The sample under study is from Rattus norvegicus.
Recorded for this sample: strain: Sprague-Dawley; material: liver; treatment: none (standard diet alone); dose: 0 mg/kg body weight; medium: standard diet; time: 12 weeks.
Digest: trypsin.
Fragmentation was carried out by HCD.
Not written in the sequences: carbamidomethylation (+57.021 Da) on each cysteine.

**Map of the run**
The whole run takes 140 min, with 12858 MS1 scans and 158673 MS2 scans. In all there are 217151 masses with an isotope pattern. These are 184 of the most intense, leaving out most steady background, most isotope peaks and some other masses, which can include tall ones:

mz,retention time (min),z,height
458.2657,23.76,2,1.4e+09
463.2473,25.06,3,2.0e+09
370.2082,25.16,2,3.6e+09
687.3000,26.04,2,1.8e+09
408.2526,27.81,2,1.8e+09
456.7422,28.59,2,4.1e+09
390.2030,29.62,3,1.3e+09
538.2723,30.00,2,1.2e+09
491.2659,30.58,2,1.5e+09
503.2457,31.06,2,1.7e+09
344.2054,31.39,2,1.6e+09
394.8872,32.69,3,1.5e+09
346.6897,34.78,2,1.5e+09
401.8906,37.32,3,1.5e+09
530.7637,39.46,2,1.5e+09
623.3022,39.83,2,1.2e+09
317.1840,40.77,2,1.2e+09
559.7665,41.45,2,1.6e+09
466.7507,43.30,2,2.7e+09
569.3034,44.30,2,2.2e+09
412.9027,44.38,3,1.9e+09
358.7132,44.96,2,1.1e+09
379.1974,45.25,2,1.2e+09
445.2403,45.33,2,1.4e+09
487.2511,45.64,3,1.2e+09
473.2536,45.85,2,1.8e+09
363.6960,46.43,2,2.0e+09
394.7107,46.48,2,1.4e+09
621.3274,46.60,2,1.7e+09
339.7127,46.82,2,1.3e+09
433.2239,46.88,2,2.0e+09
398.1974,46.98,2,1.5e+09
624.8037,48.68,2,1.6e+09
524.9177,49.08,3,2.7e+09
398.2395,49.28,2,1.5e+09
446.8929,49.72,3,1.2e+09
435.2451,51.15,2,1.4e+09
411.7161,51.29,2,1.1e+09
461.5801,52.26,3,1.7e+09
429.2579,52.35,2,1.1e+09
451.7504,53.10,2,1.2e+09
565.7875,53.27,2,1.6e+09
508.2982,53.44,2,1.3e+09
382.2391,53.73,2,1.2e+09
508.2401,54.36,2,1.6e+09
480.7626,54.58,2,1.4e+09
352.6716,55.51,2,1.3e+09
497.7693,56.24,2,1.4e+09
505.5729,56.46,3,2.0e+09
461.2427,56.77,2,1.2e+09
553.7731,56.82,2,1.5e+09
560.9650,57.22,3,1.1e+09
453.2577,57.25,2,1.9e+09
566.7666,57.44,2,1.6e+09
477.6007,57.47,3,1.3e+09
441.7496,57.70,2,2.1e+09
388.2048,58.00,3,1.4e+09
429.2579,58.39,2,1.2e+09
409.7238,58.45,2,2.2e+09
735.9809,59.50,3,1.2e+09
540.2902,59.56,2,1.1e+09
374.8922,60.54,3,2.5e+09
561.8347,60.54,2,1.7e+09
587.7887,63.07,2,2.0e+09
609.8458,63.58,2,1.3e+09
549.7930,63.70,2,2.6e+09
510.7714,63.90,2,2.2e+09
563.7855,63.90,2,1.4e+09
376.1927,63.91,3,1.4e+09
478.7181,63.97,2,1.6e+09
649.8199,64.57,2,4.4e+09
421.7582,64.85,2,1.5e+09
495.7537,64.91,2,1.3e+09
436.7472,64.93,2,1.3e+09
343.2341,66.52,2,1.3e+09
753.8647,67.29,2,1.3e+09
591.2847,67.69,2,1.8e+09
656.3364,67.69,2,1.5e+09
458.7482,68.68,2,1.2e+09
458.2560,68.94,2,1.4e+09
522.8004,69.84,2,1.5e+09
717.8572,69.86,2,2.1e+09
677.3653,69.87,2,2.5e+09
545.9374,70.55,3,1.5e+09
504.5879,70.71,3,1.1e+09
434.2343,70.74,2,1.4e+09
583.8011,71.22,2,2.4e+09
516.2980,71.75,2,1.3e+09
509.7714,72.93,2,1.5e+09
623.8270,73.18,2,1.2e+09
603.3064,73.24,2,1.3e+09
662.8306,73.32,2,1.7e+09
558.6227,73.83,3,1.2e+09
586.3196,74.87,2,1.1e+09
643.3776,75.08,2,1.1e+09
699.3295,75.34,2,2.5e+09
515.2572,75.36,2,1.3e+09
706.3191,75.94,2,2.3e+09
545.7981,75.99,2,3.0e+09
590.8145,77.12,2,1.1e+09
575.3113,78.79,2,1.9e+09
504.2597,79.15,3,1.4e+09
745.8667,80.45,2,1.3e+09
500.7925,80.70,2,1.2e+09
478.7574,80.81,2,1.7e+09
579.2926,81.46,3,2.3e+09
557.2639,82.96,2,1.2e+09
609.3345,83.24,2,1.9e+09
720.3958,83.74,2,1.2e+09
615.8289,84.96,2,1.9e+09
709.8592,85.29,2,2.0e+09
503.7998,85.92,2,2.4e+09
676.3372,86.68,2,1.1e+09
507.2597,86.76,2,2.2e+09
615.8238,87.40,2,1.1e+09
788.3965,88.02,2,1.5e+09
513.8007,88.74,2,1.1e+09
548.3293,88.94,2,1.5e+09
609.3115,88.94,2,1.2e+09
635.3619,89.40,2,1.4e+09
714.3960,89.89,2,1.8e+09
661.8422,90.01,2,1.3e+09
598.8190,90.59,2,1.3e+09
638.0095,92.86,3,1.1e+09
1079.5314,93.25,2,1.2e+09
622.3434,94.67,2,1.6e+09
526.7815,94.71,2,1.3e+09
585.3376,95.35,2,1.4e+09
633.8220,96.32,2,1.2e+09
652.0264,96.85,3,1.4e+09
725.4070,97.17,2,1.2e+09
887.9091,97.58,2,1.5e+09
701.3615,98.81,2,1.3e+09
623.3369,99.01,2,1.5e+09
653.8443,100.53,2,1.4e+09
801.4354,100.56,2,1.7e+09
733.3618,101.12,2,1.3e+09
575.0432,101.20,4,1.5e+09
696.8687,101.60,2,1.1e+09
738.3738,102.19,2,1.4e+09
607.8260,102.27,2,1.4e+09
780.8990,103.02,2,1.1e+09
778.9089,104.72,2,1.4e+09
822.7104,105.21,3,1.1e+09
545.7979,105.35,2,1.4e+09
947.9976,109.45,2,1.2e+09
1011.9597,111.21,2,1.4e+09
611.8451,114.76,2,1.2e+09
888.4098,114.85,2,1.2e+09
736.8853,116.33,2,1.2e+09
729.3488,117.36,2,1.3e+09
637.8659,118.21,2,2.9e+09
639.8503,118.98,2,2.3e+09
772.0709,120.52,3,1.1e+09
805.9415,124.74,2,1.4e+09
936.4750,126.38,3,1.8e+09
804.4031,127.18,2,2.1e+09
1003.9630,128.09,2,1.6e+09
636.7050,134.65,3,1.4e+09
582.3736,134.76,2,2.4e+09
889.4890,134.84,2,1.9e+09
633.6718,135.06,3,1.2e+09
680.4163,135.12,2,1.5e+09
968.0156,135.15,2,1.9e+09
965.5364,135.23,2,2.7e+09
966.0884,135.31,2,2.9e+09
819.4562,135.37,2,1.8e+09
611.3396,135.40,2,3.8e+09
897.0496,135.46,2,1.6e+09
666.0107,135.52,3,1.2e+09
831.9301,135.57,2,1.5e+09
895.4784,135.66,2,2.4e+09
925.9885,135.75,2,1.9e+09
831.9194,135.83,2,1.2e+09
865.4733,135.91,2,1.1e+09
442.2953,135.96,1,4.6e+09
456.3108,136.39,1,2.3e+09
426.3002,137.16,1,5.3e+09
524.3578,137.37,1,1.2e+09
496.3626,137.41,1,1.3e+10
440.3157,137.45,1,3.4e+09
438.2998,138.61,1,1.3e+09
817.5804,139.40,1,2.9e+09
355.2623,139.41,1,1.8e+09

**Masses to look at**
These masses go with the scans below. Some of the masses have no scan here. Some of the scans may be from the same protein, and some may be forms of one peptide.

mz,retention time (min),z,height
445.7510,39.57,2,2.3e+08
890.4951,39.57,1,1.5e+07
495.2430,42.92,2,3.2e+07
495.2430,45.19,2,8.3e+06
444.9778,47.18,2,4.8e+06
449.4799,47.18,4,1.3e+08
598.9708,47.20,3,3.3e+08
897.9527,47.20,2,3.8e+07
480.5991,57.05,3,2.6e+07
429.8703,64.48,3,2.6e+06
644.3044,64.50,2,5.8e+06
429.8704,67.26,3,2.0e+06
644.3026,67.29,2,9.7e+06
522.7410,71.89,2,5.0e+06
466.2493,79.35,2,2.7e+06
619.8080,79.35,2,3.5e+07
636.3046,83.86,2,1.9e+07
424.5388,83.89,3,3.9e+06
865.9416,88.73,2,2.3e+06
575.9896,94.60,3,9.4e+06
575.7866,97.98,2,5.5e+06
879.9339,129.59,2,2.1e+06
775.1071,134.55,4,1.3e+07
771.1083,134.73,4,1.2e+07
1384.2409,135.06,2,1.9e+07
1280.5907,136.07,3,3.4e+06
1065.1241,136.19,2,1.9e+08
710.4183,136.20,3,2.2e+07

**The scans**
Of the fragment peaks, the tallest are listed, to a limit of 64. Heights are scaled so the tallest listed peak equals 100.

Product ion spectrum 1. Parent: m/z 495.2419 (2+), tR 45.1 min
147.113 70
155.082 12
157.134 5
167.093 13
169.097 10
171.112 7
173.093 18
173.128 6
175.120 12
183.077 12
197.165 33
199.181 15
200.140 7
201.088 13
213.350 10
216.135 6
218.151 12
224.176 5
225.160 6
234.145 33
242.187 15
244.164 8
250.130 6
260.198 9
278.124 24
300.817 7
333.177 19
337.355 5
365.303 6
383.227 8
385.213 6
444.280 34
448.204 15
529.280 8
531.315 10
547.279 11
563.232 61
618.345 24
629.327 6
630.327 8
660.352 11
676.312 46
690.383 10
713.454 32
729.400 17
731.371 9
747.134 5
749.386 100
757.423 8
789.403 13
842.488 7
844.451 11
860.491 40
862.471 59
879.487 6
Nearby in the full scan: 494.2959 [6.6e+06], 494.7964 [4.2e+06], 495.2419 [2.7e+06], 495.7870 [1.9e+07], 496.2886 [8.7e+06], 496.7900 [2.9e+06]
Leading candidate: EALIDN(deam)GEK
Certainty: near certain
From: Cytochrome P450 2C7 (Cyp2c7, P05179)
Annotation:
147.113  y1
333.177  y3
448.204  y4
563.232  y5
676.312  y6
789.403  y7
201.088  b2
183.077  b2-H2O
173.093  a2

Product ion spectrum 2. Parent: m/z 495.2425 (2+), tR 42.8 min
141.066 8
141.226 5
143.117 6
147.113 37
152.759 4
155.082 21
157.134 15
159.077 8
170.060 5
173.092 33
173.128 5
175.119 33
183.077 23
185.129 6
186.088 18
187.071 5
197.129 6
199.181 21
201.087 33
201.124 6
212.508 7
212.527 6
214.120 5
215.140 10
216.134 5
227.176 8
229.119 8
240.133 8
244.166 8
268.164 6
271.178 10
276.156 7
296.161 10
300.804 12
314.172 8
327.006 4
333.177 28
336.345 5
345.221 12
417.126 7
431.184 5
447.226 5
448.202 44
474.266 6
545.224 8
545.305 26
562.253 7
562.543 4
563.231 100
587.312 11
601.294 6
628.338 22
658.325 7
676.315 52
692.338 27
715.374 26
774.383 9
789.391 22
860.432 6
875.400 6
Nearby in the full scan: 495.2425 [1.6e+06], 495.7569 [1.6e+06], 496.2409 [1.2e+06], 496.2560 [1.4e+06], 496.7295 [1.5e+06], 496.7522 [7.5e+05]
Same precursor as scan 1, but 2 min earlier. The peaks in common include scan 1's b2, y1, y3, y4, y5, y6 and y7.
Leading candidate: EALIDN(deam)GEK
Certainty: near certain
From: Cytochrome P450 2C7 (Cyp2c7, P05179)
Annotation:
147.113  y1
276.156  y2
333.177  y3
448.202  y4
563.231  y5
676.315  y6
789.391  y7
860.432  y8
201.087  b2
314.172  b3
431.184  y4-NH3
545.224  y5-H2O
183.077  b2-H2O
296.161  b3-H2O
173.092  a2
157.134  AL-CO internal
159.077  GE-CO internal
185.129  AL internal
187.071  GE internal
199.181  LI-CO internal
201.124  ID-CO internal
227.176  LI internal
229.119  ID internal
417.126  DN(deam)GE internal

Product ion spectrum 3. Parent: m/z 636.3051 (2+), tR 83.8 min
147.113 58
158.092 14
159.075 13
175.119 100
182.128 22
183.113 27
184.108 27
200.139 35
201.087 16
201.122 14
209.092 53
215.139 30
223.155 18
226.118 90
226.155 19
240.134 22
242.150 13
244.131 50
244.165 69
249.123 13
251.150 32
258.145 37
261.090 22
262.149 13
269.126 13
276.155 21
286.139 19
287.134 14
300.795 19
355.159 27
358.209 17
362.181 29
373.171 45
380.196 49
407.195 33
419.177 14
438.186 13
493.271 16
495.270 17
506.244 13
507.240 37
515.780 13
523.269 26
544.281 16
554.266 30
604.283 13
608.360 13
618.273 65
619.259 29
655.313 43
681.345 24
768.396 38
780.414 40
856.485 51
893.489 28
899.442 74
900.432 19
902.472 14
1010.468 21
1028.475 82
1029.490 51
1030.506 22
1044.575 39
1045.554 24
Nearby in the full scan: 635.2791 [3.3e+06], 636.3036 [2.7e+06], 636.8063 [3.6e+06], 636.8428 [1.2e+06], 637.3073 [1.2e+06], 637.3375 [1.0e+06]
Leading candidate: DKEMLTFMEK
Certainty: near certain
From: Cytochrome P450 2C7 (Cyp2c7, P05179)
Annotation:
147.113  y1
276.155  y2
407.195  y3
554.266  y4
655.313  y5
768.396  y6
899.442  y7
1028.475  y8
244.131  b2
373.171  b3
258.145  y2-H2O
1010.468  y8-H2O
226.118  b2-H2O
355.159  b3-H2O

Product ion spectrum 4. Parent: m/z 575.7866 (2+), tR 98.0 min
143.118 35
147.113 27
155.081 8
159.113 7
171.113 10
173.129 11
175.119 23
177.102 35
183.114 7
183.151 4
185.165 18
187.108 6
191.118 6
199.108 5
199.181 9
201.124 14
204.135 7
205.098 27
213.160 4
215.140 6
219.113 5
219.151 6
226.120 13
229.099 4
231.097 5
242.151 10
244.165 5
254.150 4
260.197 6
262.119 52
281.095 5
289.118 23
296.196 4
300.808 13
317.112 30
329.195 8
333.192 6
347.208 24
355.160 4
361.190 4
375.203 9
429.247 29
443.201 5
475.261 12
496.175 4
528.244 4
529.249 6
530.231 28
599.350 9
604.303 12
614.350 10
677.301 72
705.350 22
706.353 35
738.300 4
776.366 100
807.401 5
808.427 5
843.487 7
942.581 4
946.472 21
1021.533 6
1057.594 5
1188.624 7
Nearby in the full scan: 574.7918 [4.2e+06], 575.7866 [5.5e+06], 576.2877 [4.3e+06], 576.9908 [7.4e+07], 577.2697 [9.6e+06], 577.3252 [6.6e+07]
Leading candidate: GFGIVFSN(-nh3)GNR
Certainty: long shot
Competing matches: GFGIVFSNGN(-nh3)R [long shot]
From: Cytochrome P450 2C7 (Cyp2c7, P05179), if the peptide is right
Annotation, assuming the first:
175.119  y1
443.201  y4
530.231  y5
677.301  y6
776.366  y7
946.472  y9
205.098  b2
262.119  b3
375.203  b4
177.102  a2
347.208  a4
143.118  GI-CO internal
171.113  GI internal
185.165  IV-CO internal
213.160  IV internal

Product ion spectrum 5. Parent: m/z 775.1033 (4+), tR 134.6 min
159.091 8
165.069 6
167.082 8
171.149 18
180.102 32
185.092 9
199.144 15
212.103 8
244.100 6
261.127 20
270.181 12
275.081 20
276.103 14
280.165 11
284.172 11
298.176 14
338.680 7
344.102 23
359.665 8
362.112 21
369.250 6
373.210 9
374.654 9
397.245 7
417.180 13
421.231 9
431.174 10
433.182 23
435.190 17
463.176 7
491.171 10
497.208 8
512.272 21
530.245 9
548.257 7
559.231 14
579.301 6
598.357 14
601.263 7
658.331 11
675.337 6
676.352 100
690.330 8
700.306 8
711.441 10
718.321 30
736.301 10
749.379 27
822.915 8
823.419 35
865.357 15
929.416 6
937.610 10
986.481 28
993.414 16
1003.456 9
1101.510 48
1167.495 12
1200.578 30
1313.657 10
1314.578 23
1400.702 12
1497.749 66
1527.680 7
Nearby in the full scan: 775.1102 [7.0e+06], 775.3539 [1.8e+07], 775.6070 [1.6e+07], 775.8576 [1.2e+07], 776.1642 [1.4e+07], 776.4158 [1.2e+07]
Leading candidate: IM(ox)SSPWM(ox)QVCNSFPSLVDYFPGTHHK
Certainty: near certain
From: a variant or close relative of Cytochrome P450 2C7 (Cyp2c7, P05179)
Annotation:
284.172  y2
421.231  y3
579.301  y5
676.352  y6
338.680  y6 2+
823.419  y7
986.481  y8
1101.510  y9
1200.578  y10
1313.657  y11
1400.702  y12
1497.749  y13
749.379  y13 2+
822.915  y14 2+
1003.456  y17 2+
261.127  b2
435.190  b4
718.321  b6
865.357  b7
993.414  b8
417.180  b4-H2O
700.306  b6-H2O
929.416  b8-CH4SO
690.330  a6
167.082  SP-H2O internal
185.092  SP internal
275.081  CN internal
276.103  M(ox)Q internal
280.165  PSL-H2O internal
298.176  PSL internal
344.102  CNS-H2O internal
362.112  CNS internal
397.245  PSLV internal
431.174  PWM(ox) internal
512.272  PSLVD internal
530.245  PGTHH internal
559.231  PWM(ox)Q internal
675.337  PSLVDY internal
159.091  immonium W

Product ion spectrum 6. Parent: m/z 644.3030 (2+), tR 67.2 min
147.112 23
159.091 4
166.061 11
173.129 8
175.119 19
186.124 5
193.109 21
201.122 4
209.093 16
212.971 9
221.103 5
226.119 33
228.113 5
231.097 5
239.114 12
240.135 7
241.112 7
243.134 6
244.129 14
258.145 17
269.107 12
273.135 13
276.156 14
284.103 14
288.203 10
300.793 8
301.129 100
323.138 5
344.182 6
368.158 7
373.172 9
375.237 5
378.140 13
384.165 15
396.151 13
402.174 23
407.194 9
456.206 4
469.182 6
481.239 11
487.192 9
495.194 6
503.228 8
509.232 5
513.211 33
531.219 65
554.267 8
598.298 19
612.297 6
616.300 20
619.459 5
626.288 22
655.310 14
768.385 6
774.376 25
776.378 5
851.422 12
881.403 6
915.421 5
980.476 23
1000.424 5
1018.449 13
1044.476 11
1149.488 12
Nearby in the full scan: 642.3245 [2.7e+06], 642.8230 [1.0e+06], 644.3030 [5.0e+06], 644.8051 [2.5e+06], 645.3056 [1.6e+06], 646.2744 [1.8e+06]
Against scan 3, the neutral mass is about 16.00 Da heavier. Recurring here: scan 3's b2, b3, y1, y2, y3, y4, y5 and y6. Moved by the same mass: scan 3's y7 to 915.421, y8 to 1044.476.
Leading candidate: DKEM(ox)LTFMEK
Certainty: near certain
From: Cytochrome P450 2C7 (Cyp2c7, P05179)
Annotation:
147.112  y1
276.156  y2
407.194  y3
554.267  y4
655.310  y5
768.385  y6
915.421  y7
1044.476  y8
244.129  b2
373.172  b3
881.403  b7
258.145  y2-H2O
980.476  y8-CH4SO
226.119  b2-H2O
456.206  b4-CH4SO
612.297  p-CH4SO 2+

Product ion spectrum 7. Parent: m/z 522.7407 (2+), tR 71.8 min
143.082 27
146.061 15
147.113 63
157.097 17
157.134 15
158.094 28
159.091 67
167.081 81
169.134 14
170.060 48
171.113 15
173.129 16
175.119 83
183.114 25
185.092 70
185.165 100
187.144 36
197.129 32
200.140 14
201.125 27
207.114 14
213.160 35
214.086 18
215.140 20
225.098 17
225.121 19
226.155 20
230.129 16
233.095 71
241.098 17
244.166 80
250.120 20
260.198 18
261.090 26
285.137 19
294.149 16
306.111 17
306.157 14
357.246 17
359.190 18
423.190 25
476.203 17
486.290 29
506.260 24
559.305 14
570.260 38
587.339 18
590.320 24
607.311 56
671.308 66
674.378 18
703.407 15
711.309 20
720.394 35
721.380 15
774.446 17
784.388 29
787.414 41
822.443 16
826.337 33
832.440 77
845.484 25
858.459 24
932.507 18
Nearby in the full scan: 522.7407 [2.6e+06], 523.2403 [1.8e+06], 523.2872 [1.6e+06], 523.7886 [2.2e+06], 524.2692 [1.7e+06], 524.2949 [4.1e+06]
Leading candidate: EMLTFM(ox)EK
Certainty: near certain
From: Cytochrome P450 2C7 (Cyp2c7, P05179)
Annotation:
147.113  y1
423.190  y3
570.260  y4
671.308  y5
784.388  y6
261.090  b2
359.190  y3-CH4SO
506.260  y4-CH4SO
607.311  y5-CH4SO
720.394  y6-CH4SO
233.095  a2
Probable second peptide in the scan: WAAETPELK [z=2] - y2 260.198, y4 486.290, y5 587.339, y7 787.414, y8 858.459

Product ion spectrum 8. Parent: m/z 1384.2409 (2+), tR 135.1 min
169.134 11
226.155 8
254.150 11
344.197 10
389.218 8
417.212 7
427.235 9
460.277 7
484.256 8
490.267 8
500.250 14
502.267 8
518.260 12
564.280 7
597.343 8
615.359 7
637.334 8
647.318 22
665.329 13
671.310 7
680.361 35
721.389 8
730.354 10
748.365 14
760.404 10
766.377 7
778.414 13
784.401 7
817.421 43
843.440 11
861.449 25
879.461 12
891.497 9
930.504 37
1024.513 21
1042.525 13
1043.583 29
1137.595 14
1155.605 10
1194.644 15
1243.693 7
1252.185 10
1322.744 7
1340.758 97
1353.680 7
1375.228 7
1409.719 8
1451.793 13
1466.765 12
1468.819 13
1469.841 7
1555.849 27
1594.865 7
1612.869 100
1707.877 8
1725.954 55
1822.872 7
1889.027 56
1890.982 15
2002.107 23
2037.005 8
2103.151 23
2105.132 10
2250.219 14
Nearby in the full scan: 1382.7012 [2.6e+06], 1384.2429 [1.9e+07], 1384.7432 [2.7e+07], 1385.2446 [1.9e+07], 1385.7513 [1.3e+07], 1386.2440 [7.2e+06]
Leading candidate: TYGPVFTLYLGSQPTVILHGYEAIK
Certainty: near certain
From: Cytochrome P450 2C7 (Cyp2c7, P05179)
Annotation:
460.277  y4
680.361  y6
817.421  y7
930.504  y8
1043.583  y9
1340.758  y12
1468.819  y13
1555.849  y14
1612.869  y15
1725.954  y16
1889.027  y17
2002.107  y18
2103.151  y19
2250.219  y20
1252.185  y23 2+
518.260  b5
665.329  b6
766.377  b7
879.461  b8
1042.525  b9
1155.605  b10
1322.744  y12-H2O
1451.793  y13-NH3
1594.865  y15-H2O
500.250  b5-H2O
647.318  b6-H2O
748.365  b7-H2O
861.449  b8-H2O
1024.513  b9-H2O
1137.595  b10-H2O
1409.719  b13-H2O
1707.877  b16-NH3
490.267  a5
637.334  a6
1375.228  p-H2O 2+
254.150  GPV internal
344.197  PVF internal
417.212  YGPV internal
721.389  PVFTLY internal

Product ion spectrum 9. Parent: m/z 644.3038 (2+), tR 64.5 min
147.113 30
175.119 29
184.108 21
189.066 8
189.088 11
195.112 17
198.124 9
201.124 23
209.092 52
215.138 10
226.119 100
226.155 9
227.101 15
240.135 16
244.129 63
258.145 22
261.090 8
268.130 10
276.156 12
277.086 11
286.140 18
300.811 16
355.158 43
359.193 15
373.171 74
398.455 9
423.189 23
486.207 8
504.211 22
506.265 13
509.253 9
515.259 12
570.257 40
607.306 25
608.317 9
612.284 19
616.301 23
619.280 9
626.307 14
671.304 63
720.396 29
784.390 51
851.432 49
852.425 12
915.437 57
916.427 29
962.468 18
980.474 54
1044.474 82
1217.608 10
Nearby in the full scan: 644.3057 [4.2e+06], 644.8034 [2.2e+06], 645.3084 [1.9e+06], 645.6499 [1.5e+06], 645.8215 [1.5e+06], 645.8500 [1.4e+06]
Same precursor as scan 6, but 3 min earlier. A modification may sit on another residue here, which would move the fragments between the two sites. Recurring here: scan 6's b2, b3, y1, y2, y7 and y8.
Leading candidate: DKEMLTFM(ox)EK
Certainty: near certain
From: Cytochrome P450 2C7 (Cyp2c7, P05179)
Annotation:
147.113  y1
276.156  y2
423.189  y3
570.257  y4
671.304  y5
784.390  y6
915.437  y7
1044.474  y8
244.129  b2
373.171  b3
504.211  b4
258.145  y2-H2O
359.193  y3-CH4SO
607.306  y5-CH4SO
720.396  y6-CH4SO
851.432  y7-CH4SO
980.474  y8-CH4SO
226.119  b2-H2O
227.101  b2-NH3
355.158  b3-H2O
486.207  b4-H2O
215.138  LT internal
261.090  EM internal
277.086  M(ox)E internal

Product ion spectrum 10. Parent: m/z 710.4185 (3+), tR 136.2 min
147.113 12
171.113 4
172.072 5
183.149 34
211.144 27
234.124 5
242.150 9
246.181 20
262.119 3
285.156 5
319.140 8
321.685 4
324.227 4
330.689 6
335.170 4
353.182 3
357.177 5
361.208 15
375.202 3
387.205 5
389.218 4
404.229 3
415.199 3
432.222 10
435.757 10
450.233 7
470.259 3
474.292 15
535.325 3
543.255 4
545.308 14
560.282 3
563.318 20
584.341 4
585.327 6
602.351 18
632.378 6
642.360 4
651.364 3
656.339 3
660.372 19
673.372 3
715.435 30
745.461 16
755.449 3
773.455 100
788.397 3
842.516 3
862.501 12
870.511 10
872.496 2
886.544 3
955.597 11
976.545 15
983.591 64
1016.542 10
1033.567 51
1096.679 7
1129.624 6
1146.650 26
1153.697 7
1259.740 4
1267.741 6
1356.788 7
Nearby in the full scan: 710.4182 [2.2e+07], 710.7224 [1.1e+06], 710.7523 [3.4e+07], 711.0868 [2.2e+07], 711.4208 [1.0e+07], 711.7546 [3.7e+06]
Leading candidate: LPPGPTPLPIIGNFLQIDVK
Certainty: very likely
Competing matches: PLPGPTPLPIIGNFLQIDVK [long shot]
From: Cytochrome P450 2C7 (Cyp2c7, P05179)
Annotation, assuming the first:
147.113  y1
246.181  y2
361.208  y3
474.292  y4
602.351  y5
715.435  y6
862.501  y7
976.545  y8
1033.567  y9
1146.650  y10
1259.740  y11
1356.788  y12
211.144  b2
563.318  b6
660.372  b7
773.455  b8
870.511  b9
983.591  b10
1096.679  b11
1153.697  b12
1267.741  b13
584.341  y5-H2O
585.327  y5-NH3
1016.542  y9-NH3
1129.624  y10-NH3
545.308  b6-H2O
642.360  b7-H2O
755.449  b8-H2O
183.149  a2
535.325  a6
632.378  a7
745.461  a8
842.516  a9
955.597  a10
171.113  IG internal
172.072  GN internal
234.124  NF-CO internal
242.150  LQ internal
262.119  NF internal
285.156  IGN internal
319.140  GNF internal
324.227  LPI internal
353.182  PGPT internal
357.177  QID internal
375.202  NFL internal
389.218  FLQ internal
432.222  IGNF internal
450.233  PPGPT internal
470.259  LQID internal

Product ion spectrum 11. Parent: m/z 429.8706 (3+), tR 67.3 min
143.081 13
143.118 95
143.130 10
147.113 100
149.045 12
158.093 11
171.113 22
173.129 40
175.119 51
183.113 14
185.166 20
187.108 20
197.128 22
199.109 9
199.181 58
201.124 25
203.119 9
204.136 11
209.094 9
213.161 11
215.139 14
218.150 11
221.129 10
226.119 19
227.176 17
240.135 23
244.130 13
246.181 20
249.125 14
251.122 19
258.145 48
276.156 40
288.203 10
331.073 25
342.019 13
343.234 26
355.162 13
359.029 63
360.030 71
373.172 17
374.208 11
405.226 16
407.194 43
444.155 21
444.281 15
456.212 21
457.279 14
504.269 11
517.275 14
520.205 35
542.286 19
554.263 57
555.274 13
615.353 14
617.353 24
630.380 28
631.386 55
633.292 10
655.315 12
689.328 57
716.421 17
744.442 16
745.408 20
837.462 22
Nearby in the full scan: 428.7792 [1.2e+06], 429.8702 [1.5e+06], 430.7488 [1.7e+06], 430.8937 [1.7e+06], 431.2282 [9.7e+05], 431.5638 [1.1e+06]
The same neutral mass as scan 6, in a different charge state and at about the same time. Recurring here: that scan's b2, b3, y1, y2, y3, y4 and y5.
Leading candidate: DKEM(ox)LTFMEK
Certainty: near certain
From: Cytochrome P450 2C7 (Cyp2c7, P05179)
Annotation:
147.113  y1
276.156  y2
407.194  y3
554.263  y4
655.315  y5
244.130  b2
373.172  b3
520.205  b4
633.292  b5
258.145  y2-H2O
226.119  b2-H2O
355.162  b3-H2O
456.212  b4-CH4SO

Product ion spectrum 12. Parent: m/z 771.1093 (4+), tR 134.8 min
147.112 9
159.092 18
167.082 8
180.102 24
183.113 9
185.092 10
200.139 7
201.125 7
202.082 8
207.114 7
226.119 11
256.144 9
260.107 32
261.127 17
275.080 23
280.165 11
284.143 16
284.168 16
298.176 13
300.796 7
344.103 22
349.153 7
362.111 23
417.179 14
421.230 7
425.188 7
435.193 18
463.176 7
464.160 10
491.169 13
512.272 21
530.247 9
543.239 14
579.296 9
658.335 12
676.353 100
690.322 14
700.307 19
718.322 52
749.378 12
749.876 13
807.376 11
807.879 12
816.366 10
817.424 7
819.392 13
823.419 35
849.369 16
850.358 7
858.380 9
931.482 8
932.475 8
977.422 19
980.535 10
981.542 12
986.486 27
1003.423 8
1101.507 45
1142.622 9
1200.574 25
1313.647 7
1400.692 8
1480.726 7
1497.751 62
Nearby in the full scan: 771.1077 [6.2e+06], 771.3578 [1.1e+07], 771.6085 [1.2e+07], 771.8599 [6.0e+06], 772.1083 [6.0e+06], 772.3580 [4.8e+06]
Against scan 5, this peptide measures about 15.98 Da lighter. Shared peaks include scan 5's y7, y8, y9, y10, y11, y12, y13 and y13 2+. Moved by the same mass: scan 5's b7 to 849.369, b8 to 977.422.
Leading candidate: IM(ox)SSPWMQVCNSFPSLVDYFPGTHHK
Certainty: near certain
From: a variant or close relative of Cytochrome P450 2C7 (Cyp2c7, P05179)
Annotation:
147.112  y1
284.168  y2
421.230  y3
579.296  y5
676.353  y6
226.119  y6 3+
823.419  y7
986.486  y8
1101.507  y9
1200.574  y10
1313.647  y11
1400.692  y12
1497.751  y13
749.378  y13 2+
261.127  b2
435.193  b4
718.322  b6
849.369  b7
977.422  b8
658.335  y6-H2O
1480.726  y13-NH3
417.179  b4-H2O
700.307  b6-H2O
690.322  a6
167.082  SP-H2O internal
183.113  SL-H2O internal
185.092  SP internal
201.125  SL internal
202.082  NS internal
260.107  MQ internal
275.080  CN internal
280.165  PSL-H2O internal
298.176  PSL internal
344.103  CNS-H2O internal
349.153  NSF internal
362.111  CNS internal
512.272  PSLVD internal
530.247  PGTHH internal
543.239  PWMQ internal
159.092  immonium W
749.876  y13 2+ 13C

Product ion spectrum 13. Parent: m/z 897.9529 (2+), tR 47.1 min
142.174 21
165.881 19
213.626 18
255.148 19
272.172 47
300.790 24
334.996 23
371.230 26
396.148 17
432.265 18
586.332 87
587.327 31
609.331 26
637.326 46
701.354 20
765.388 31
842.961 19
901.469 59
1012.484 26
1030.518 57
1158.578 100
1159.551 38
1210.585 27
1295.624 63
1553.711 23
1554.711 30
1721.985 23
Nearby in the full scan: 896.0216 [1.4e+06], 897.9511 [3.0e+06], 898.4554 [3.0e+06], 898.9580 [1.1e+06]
Leading candidate: KIEEHQESLDVTNPR
Certainty: near certain
From: Cytochrome P450 2C7 (Cyp2c7, P05179)
Annotation:
272.172  y2
586.332  y5
701.354  y6
901.469  y8
1030.518  y9
1158.578  y10
1295.624  y11
1553.711  y13
371.230  b3
637.326  b5
765.388  b6
255.148  y2-NH3
609.331  a5
396.148  EEH internal
1554.711  y13 13C

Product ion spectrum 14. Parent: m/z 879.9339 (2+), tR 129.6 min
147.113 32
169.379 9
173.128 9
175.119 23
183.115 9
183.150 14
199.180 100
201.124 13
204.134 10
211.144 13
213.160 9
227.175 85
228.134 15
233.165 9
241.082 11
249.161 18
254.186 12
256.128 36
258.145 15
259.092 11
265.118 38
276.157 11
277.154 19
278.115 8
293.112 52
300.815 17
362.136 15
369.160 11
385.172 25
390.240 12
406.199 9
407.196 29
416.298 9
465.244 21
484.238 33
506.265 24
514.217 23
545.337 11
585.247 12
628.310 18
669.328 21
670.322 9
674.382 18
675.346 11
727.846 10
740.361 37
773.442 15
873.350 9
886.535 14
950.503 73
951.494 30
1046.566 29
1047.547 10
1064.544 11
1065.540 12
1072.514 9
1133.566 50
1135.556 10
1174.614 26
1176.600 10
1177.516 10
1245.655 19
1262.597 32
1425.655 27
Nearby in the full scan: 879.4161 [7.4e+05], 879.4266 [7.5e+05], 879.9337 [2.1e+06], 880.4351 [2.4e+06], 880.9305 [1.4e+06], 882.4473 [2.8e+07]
Leading candidate: (fo)-VQEEAQCLVEELRK
Certainty: very likely
From: Cytochrome P450 2C7 (Cyp2c7, P05179)
Annotation:
147.113  y1
416.298  y3
545.337  y4
674.382  y5
773.442  y6
886.535  y7
1046.566  y8
1174.614  y9
1245.655  y10
256.128  b2
385.172  b3
514.217  b4
585.247  b5
873.350  b7
228.134  a2

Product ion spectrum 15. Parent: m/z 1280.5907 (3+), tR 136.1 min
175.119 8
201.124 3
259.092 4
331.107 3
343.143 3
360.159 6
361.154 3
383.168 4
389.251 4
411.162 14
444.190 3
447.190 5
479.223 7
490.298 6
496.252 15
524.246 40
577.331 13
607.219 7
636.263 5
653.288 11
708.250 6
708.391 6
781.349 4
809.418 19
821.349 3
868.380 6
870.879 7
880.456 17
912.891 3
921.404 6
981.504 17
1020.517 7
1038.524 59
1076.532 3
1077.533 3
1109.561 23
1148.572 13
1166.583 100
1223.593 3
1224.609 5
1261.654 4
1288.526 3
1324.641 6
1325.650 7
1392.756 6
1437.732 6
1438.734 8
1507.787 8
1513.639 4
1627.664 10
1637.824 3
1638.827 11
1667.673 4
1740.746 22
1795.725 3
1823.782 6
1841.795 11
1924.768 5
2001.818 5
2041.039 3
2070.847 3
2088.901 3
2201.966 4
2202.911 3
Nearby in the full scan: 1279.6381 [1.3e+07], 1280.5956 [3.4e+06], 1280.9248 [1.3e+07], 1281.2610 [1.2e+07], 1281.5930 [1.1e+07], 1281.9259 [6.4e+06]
Leading candidate: (pyro)-QANNIEQSEYSHENLTCSIMDLIGAGTATMSTTLR
Certainty: near certain
From: a variant or close relative of Cytochrome P450 2C7 (Cyp2c7, P05179)
Annotation:
175.119  y1
389.251  y3
490.298  y4
577.331  y5
809.418  y7
880.456  y8
981.504  y9
1038.524  y10
1109.561  y11
1166.583  y12
1392.756  y14
1507.787  y15
1638.827  y16
411.162  b4
524.246  b5
653.288  b6
781.349  b7
868.380  b8
1627.664  b14
1740.746  b15
870.879  b15 2+
1841.795  b16
921.404  b16 2+
2001.818  b17
1020.517  y10-H2O
1148.572  y12-H2O
1261.654  y13-H2O
636.263  b6-NH3
1823.782  b16-H2O
912.891  b16-NH3 2+
2070.847  b18-H2O
383.168  a4
496.252  a5
201.124  SI internal
343.143  CSI-H2O internal
360.159  IMD internal
361.154  CSI internal
447.190  SIMD internal

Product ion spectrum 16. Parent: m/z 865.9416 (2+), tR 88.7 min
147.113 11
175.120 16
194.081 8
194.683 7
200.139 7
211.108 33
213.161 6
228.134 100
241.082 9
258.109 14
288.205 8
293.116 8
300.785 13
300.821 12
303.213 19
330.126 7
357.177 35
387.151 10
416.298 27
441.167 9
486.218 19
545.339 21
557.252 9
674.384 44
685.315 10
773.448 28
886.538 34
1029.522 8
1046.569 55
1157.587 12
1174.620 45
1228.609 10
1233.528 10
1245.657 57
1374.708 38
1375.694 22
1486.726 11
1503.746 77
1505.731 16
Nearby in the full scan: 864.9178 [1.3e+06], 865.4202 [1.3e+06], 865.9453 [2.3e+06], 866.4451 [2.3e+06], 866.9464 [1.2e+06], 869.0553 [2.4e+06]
Against scan 14, this peptide measures about 27.98 Da lighter. Shared peaks include that scan's y3, y4, y5, y6, y7, y8, y9 and y10. Moved by the same mass: scan 14's b5 to 557.252.
Leading candidate: VQEEAQCLVEELRK
Certainty: near certain
From: Cytochrome P450 2C7 (Cyp2c7, P05179)
Annotation:
147.113  y1
303.213  y2
416.298  y3
545.339  y4
674.384  y5
773.448  y6
886.538  y7
1046.569  y8
1174.620  y9
1245.657  y10
1374.708  y11
1503.746  y12
228.134  b2
357.177  b3
486.218  b4
557.252  b5
685.315  b6
1029.522  y8-NH3
1157.587  y9-NH3
1486.726  y12-NH3
211.108  b2-NH3
200.139  a2
213.161  LV internal
258.109  QE internal
387.151  QEE internal

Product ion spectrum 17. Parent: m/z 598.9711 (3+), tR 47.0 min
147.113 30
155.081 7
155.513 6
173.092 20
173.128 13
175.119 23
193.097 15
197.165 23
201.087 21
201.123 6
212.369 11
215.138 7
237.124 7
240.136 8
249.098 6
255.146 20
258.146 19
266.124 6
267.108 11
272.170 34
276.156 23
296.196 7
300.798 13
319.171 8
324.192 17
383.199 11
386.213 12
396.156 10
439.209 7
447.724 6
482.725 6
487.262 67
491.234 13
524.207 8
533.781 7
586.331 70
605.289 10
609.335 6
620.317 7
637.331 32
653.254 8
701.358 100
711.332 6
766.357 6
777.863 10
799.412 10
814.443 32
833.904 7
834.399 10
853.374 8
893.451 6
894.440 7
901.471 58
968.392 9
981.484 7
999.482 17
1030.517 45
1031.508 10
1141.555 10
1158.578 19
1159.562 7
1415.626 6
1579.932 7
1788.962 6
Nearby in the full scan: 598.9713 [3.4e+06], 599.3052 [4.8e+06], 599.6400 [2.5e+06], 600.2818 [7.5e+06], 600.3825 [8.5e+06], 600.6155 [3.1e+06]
The same neutral mass as scan 13, at another charge and at about the same time. Shared peaks include scan 13's b5, y2, y5, y6, y8, y9 and y10.
Leading candidate: KIEEHQESLDVTNPR
Certainty: near certain
From: Cytochrome P450 2C7 (Cyp2c7, P05179)
Annotation:
175.119  y1
272.170  y2
386.213  y3
487.262  y4
586.331  y5
701.358  y6
814.443  y7
901.471  y8
1030.517  y9
1158.578  y10
833.904  y14 2+
637.331  b5
319.171  b5 2+
383.199  b6 2+
894.440  b7
447.724  b7 2+
491.234  b8 2+
605.289  b10 2+
255.146  y2-NH3
1141.555  y10-NH3
439.209  b7-NH3 2+
482.725  b8-NH3 2+
609.335  a5
173.128  SL-CO internal
201.123  SL internal
249.098  EH-H2O internal
266.124  HQ internal
267.108  EH internal
524.207  EEHQ internal
834.399  y14 2+ 13C

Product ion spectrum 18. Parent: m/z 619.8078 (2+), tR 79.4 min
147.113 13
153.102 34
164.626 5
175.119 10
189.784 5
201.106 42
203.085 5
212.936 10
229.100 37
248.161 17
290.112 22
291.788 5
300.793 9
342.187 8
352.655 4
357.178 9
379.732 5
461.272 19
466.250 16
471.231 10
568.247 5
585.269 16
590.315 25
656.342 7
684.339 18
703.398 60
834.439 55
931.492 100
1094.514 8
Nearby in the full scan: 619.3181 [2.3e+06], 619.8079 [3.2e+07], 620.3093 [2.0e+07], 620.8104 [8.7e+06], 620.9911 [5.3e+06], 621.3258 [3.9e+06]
Leading candidate: GSYPMIENVTK
Certainty: near certain
From: a variant or close relative of Cytochrome P450 2C7 (Cyp2c7, P05179)
Annotation:
147.113  y1
248.161  y2
461.272  y4
590.315  y5
703.398  y6
834.439  y7
931.492  y8
466.250  y8 2+
290.112  b3-H2O
201.106  PM-CO internal
229.100  PM internal
342.187  PMI internal
357.178  IEN internal
585.269  PMIEN internal
684.339  PMIENV internal

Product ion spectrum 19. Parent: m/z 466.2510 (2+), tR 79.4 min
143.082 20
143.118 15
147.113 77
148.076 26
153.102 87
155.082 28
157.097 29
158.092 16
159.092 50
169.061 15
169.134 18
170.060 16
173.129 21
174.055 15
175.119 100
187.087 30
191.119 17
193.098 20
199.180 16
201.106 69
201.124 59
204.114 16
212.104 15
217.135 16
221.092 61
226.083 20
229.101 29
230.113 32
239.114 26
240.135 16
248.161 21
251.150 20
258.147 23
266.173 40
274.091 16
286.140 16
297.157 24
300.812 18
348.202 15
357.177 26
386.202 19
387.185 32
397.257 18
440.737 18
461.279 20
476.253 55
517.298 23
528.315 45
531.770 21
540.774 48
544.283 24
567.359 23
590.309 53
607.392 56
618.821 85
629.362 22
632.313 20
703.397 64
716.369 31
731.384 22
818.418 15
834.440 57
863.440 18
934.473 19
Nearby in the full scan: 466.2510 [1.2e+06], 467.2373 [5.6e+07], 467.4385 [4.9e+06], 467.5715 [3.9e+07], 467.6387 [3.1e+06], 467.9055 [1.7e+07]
Relative to scan 18, the neutral mass is about 307.11 Da lighter. The peaks in common include that scan's y1, y2, y5, y6 and y7.
Leading candidate: PMIENVTK
Certainty: near certain
From: a variant or close relative of Cytochrome P450 2C7 (Cyp2c7, P05179)
Annotation:
147.113  y1
248.161  y2
590.309  y5
703.397  y6
834.440  y7
229.101  b2
201.106  a2

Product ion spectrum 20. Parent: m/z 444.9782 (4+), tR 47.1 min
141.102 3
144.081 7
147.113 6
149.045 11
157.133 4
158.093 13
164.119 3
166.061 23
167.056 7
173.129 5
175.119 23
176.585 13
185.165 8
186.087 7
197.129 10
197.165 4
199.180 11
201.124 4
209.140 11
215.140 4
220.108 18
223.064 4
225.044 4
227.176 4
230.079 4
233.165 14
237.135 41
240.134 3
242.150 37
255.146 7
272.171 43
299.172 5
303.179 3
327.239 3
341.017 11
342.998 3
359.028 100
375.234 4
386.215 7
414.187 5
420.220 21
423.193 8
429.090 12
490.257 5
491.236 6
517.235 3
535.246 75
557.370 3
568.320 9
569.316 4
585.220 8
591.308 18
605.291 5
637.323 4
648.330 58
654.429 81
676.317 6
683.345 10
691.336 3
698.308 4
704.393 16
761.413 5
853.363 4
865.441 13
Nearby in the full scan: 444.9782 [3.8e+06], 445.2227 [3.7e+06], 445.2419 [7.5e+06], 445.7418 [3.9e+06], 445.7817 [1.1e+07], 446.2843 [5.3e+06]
Compared with scan 13, the neutral mass is about 18.01 Da lighter. Shared peaks include scan 13's y2. Moved by the same mass: scan 13's y5 to 568.320, y6 to 683.345.
Leading candidate: KIEEHQESLDVT(-h2o)NPR
Certainty: very likely
From: Cytochrome P450 2C7 (Cyp2c7, P05179)
Annotation:
175.119  y1
272.171  y2
386.215  y3
568.320  y5
683.345  y6
491.236  b8 2+
605.291  b10 2+
158.093  y1-NH3
255.146  y2-NH3

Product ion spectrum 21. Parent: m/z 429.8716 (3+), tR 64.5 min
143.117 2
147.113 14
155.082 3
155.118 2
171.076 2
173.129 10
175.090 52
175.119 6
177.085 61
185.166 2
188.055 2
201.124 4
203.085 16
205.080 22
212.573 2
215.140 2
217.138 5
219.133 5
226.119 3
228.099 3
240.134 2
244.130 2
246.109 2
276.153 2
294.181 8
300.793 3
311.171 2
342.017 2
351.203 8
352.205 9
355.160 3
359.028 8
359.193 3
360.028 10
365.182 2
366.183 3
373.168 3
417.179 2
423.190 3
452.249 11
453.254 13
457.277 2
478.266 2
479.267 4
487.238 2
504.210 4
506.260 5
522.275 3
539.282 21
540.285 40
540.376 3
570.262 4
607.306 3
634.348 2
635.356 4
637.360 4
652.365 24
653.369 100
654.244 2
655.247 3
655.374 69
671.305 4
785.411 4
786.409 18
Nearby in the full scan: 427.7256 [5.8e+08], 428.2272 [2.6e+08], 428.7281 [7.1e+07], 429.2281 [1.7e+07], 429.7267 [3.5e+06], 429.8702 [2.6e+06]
The same neutral mass as scan 9, at another charge and at about the same time. The peaks in common include that scan's b2, b3, b4, y1, y2, y3, y4 and y5.
Leading candidate: DKEMLTFM(ox)EK
Certainty: very likely
From: Cytochrome P450 2C7 (Cyp2c7, P05179)
Annotation:
147.113  y1
276.153  y2
423.190  y3
570.262  y4
671.305  y5
244.130  b2
373.168  b3
504.210  b4
359.193  y3-CH4SO
506.260  y4-CH4SO
607.306  y5-CH4SO
226.119  b2-H2O
355.160  b3-H2O

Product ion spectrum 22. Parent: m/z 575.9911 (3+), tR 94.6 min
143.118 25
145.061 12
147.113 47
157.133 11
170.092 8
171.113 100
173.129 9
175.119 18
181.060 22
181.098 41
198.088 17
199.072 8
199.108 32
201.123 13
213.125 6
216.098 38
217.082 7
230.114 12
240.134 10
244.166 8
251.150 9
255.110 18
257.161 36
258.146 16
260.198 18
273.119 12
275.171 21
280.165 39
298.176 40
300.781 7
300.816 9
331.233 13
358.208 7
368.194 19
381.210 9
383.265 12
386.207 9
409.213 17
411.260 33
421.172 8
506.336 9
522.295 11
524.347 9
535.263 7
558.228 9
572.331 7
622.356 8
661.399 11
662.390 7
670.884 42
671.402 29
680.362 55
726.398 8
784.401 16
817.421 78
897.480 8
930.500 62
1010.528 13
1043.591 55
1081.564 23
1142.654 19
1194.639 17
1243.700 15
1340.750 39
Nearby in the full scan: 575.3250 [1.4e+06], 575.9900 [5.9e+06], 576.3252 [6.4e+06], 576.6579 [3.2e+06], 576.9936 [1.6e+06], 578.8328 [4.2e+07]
Relative to scan 8, this peptide measures about 1041.52 Da lighter. The peaks in common include that scan's y6, y7, y8, y9 and y12.
Leading candidate: LGSQPTVILHGYEAIK
Certainty: near certain
From: Cytochrome P450 2C7 (Cyp2c7, P05179)
Annotation:
147.113  y1
260.198  y2
331.233  y3
680.362  y6
817.421  y7
409.213  y7 2+
930.500  y8
1043.591  y9
522.295  y9 2+
1142.654  y10
1243.700  y11
622.356  y11 2+
1340.750  y12
670.884  y12 2+
171.113  b2
258.146  b3
386.207  b4
726.398  y13-NH3 2+
240.134  b3-H2O
368.194  b4-H2O
143.118  a2
358.208  a4
145.061  GS internal
173.129  TV-CO internal
181.098  PT-H2O internal
198.088  SQ-H2O internal
199.108  PT internal
201.123  TV internal
216.098  SQ internal
251.150  LH internal
255.110  GSQ-H2O internal
273.119  GSQ internal
280.165  PTV-H2O internal
298.176  PTV internal
411.260  PTVI internal
421.172  GYEA internal
524.347  PTVIL internal
661.399  PTVILH internal

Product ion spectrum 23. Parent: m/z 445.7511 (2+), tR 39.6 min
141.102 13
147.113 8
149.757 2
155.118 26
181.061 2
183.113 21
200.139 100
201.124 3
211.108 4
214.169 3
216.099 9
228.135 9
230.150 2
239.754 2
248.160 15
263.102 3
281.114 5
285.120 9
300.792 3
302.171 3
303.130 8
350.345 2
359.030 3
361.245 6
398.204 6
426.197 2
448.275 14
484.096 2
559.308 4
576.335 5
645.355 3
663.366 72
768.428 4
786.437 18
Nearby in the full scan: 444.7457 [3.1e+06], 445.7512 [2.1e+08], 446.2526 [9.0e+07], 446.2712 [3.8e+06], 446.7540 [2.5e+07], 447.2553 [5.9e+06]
Leading candidate: NISQSLTK
Certainty: near certain
From: Cytochrome P450 2C7 (Cyp2c7, P05179)
Annotation:
147.113  y1
248.160  y2
361.245  y3
448.275  y4
576.335  y5
663.366  y6
228.135  b2
230.150  y2-H2O
559.308  y5-NH3
645.355  y6-H2O
211.108  b2-NH3
426.197  b4-NH3
200.139  a2
183.113  IS-H2O internal
201.124  IS internal
216.099  SQ internal
285.120  SQS-H2O internal
302.171  SLT internal
303.130  SQS internal

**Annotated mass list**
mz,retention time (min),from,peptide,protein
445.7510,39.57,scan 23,NISQSLTK,Cyp2c7
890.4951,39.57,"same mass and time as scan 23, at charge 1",NISQSLTK,Cyp2c7
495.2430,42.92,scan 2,EALIDN(deam)GEK,Cyp2c7
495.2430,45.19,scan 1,EALIDN(deam)GEK,Cyp2c7
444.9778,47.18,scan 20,KIEEHQESLDVT(-h2o)NPR,Cyp2c7
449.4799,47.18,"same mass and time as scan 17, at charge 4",KIEEHQESLDVTNPR,Cyp2c7
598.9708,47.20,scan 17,KIEEHQESLDVTNPR,Cyp2c7
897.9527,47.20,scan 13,KIEEHQESLDVTNPR,Cyp2c7
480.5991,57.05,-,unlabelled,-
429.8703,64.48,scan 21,DKEMLTFM(ox)EK,Cyp2c7
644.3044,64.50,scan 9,DKEMLTFM(ox)EK,Cyp2c7
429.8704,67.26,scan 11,DKEM(ox)LTFMEK,Cyp2c7
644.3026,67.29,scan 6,DKEM(ox)LTFMEK,Cyp2c7
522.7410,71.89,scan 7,EMLTFM(ox)EK,Cyp2c7
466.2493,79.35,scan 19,PMIENVTK,a variant or close relative of Cyp2c7
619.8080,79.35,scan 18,GSYPMIENVTK,a variant or close relative of Cyp2c7
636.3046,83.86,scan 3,DKEMLTFMEK,Cyp2c7
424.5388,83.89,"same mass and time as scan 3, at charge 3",DKEMLTFMEK,Cyp2c7
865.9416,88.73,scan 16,VQEEAQCLVEELRK,Cyp2c7
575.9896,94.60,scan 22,LGSQPTVILHGYEAIK,Cyp2c7
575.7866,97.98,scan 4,GFGIVFSN(-nh3)GNR (only a guess),"Cyp2c7, if the peptide is right"
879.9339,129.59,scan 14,(fo)-VQEEAQCLVEELRK,Cyp2c7
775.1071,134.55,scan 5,IM(ox)SSPWM(ox)QVCNSFPSLVDYFPGTHHK,a variant or close relative of Cyp2c7
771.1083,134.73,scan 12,IM(ox)SSPWMQVCNSFPSLVDYFPGTHHK,a variant or close relative of Cyp2c7
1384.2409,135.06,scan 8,TYGPVFTLYLGSQPTVILHGYEAIK,Cyp2c7
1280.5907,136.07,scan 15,(pyro)-QANNIEQSEYSHENLTCSIMDLIGAGTATMSTTLR,a variant or close relative of Cyp2c7
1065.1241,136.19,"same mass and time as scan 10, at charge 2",LPPGPTPLPIIGNFLQIDVK,Cyp2c7
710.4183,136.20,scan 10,LPPGPTPLPIIGNFLQIDVK,Cyp2c7

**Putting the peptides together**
- Scans 1, 2, 3, 5, 6, 7, 8, 9, 10, 11, 12, 13, 14, 15, 16, 17, 18, 19, 20, 21, 22 and 23: 13 peptides of Cytochrome P450 2C7 (Cyp2c7, P05179) or of its close relatives. Scan 4 may belong here too.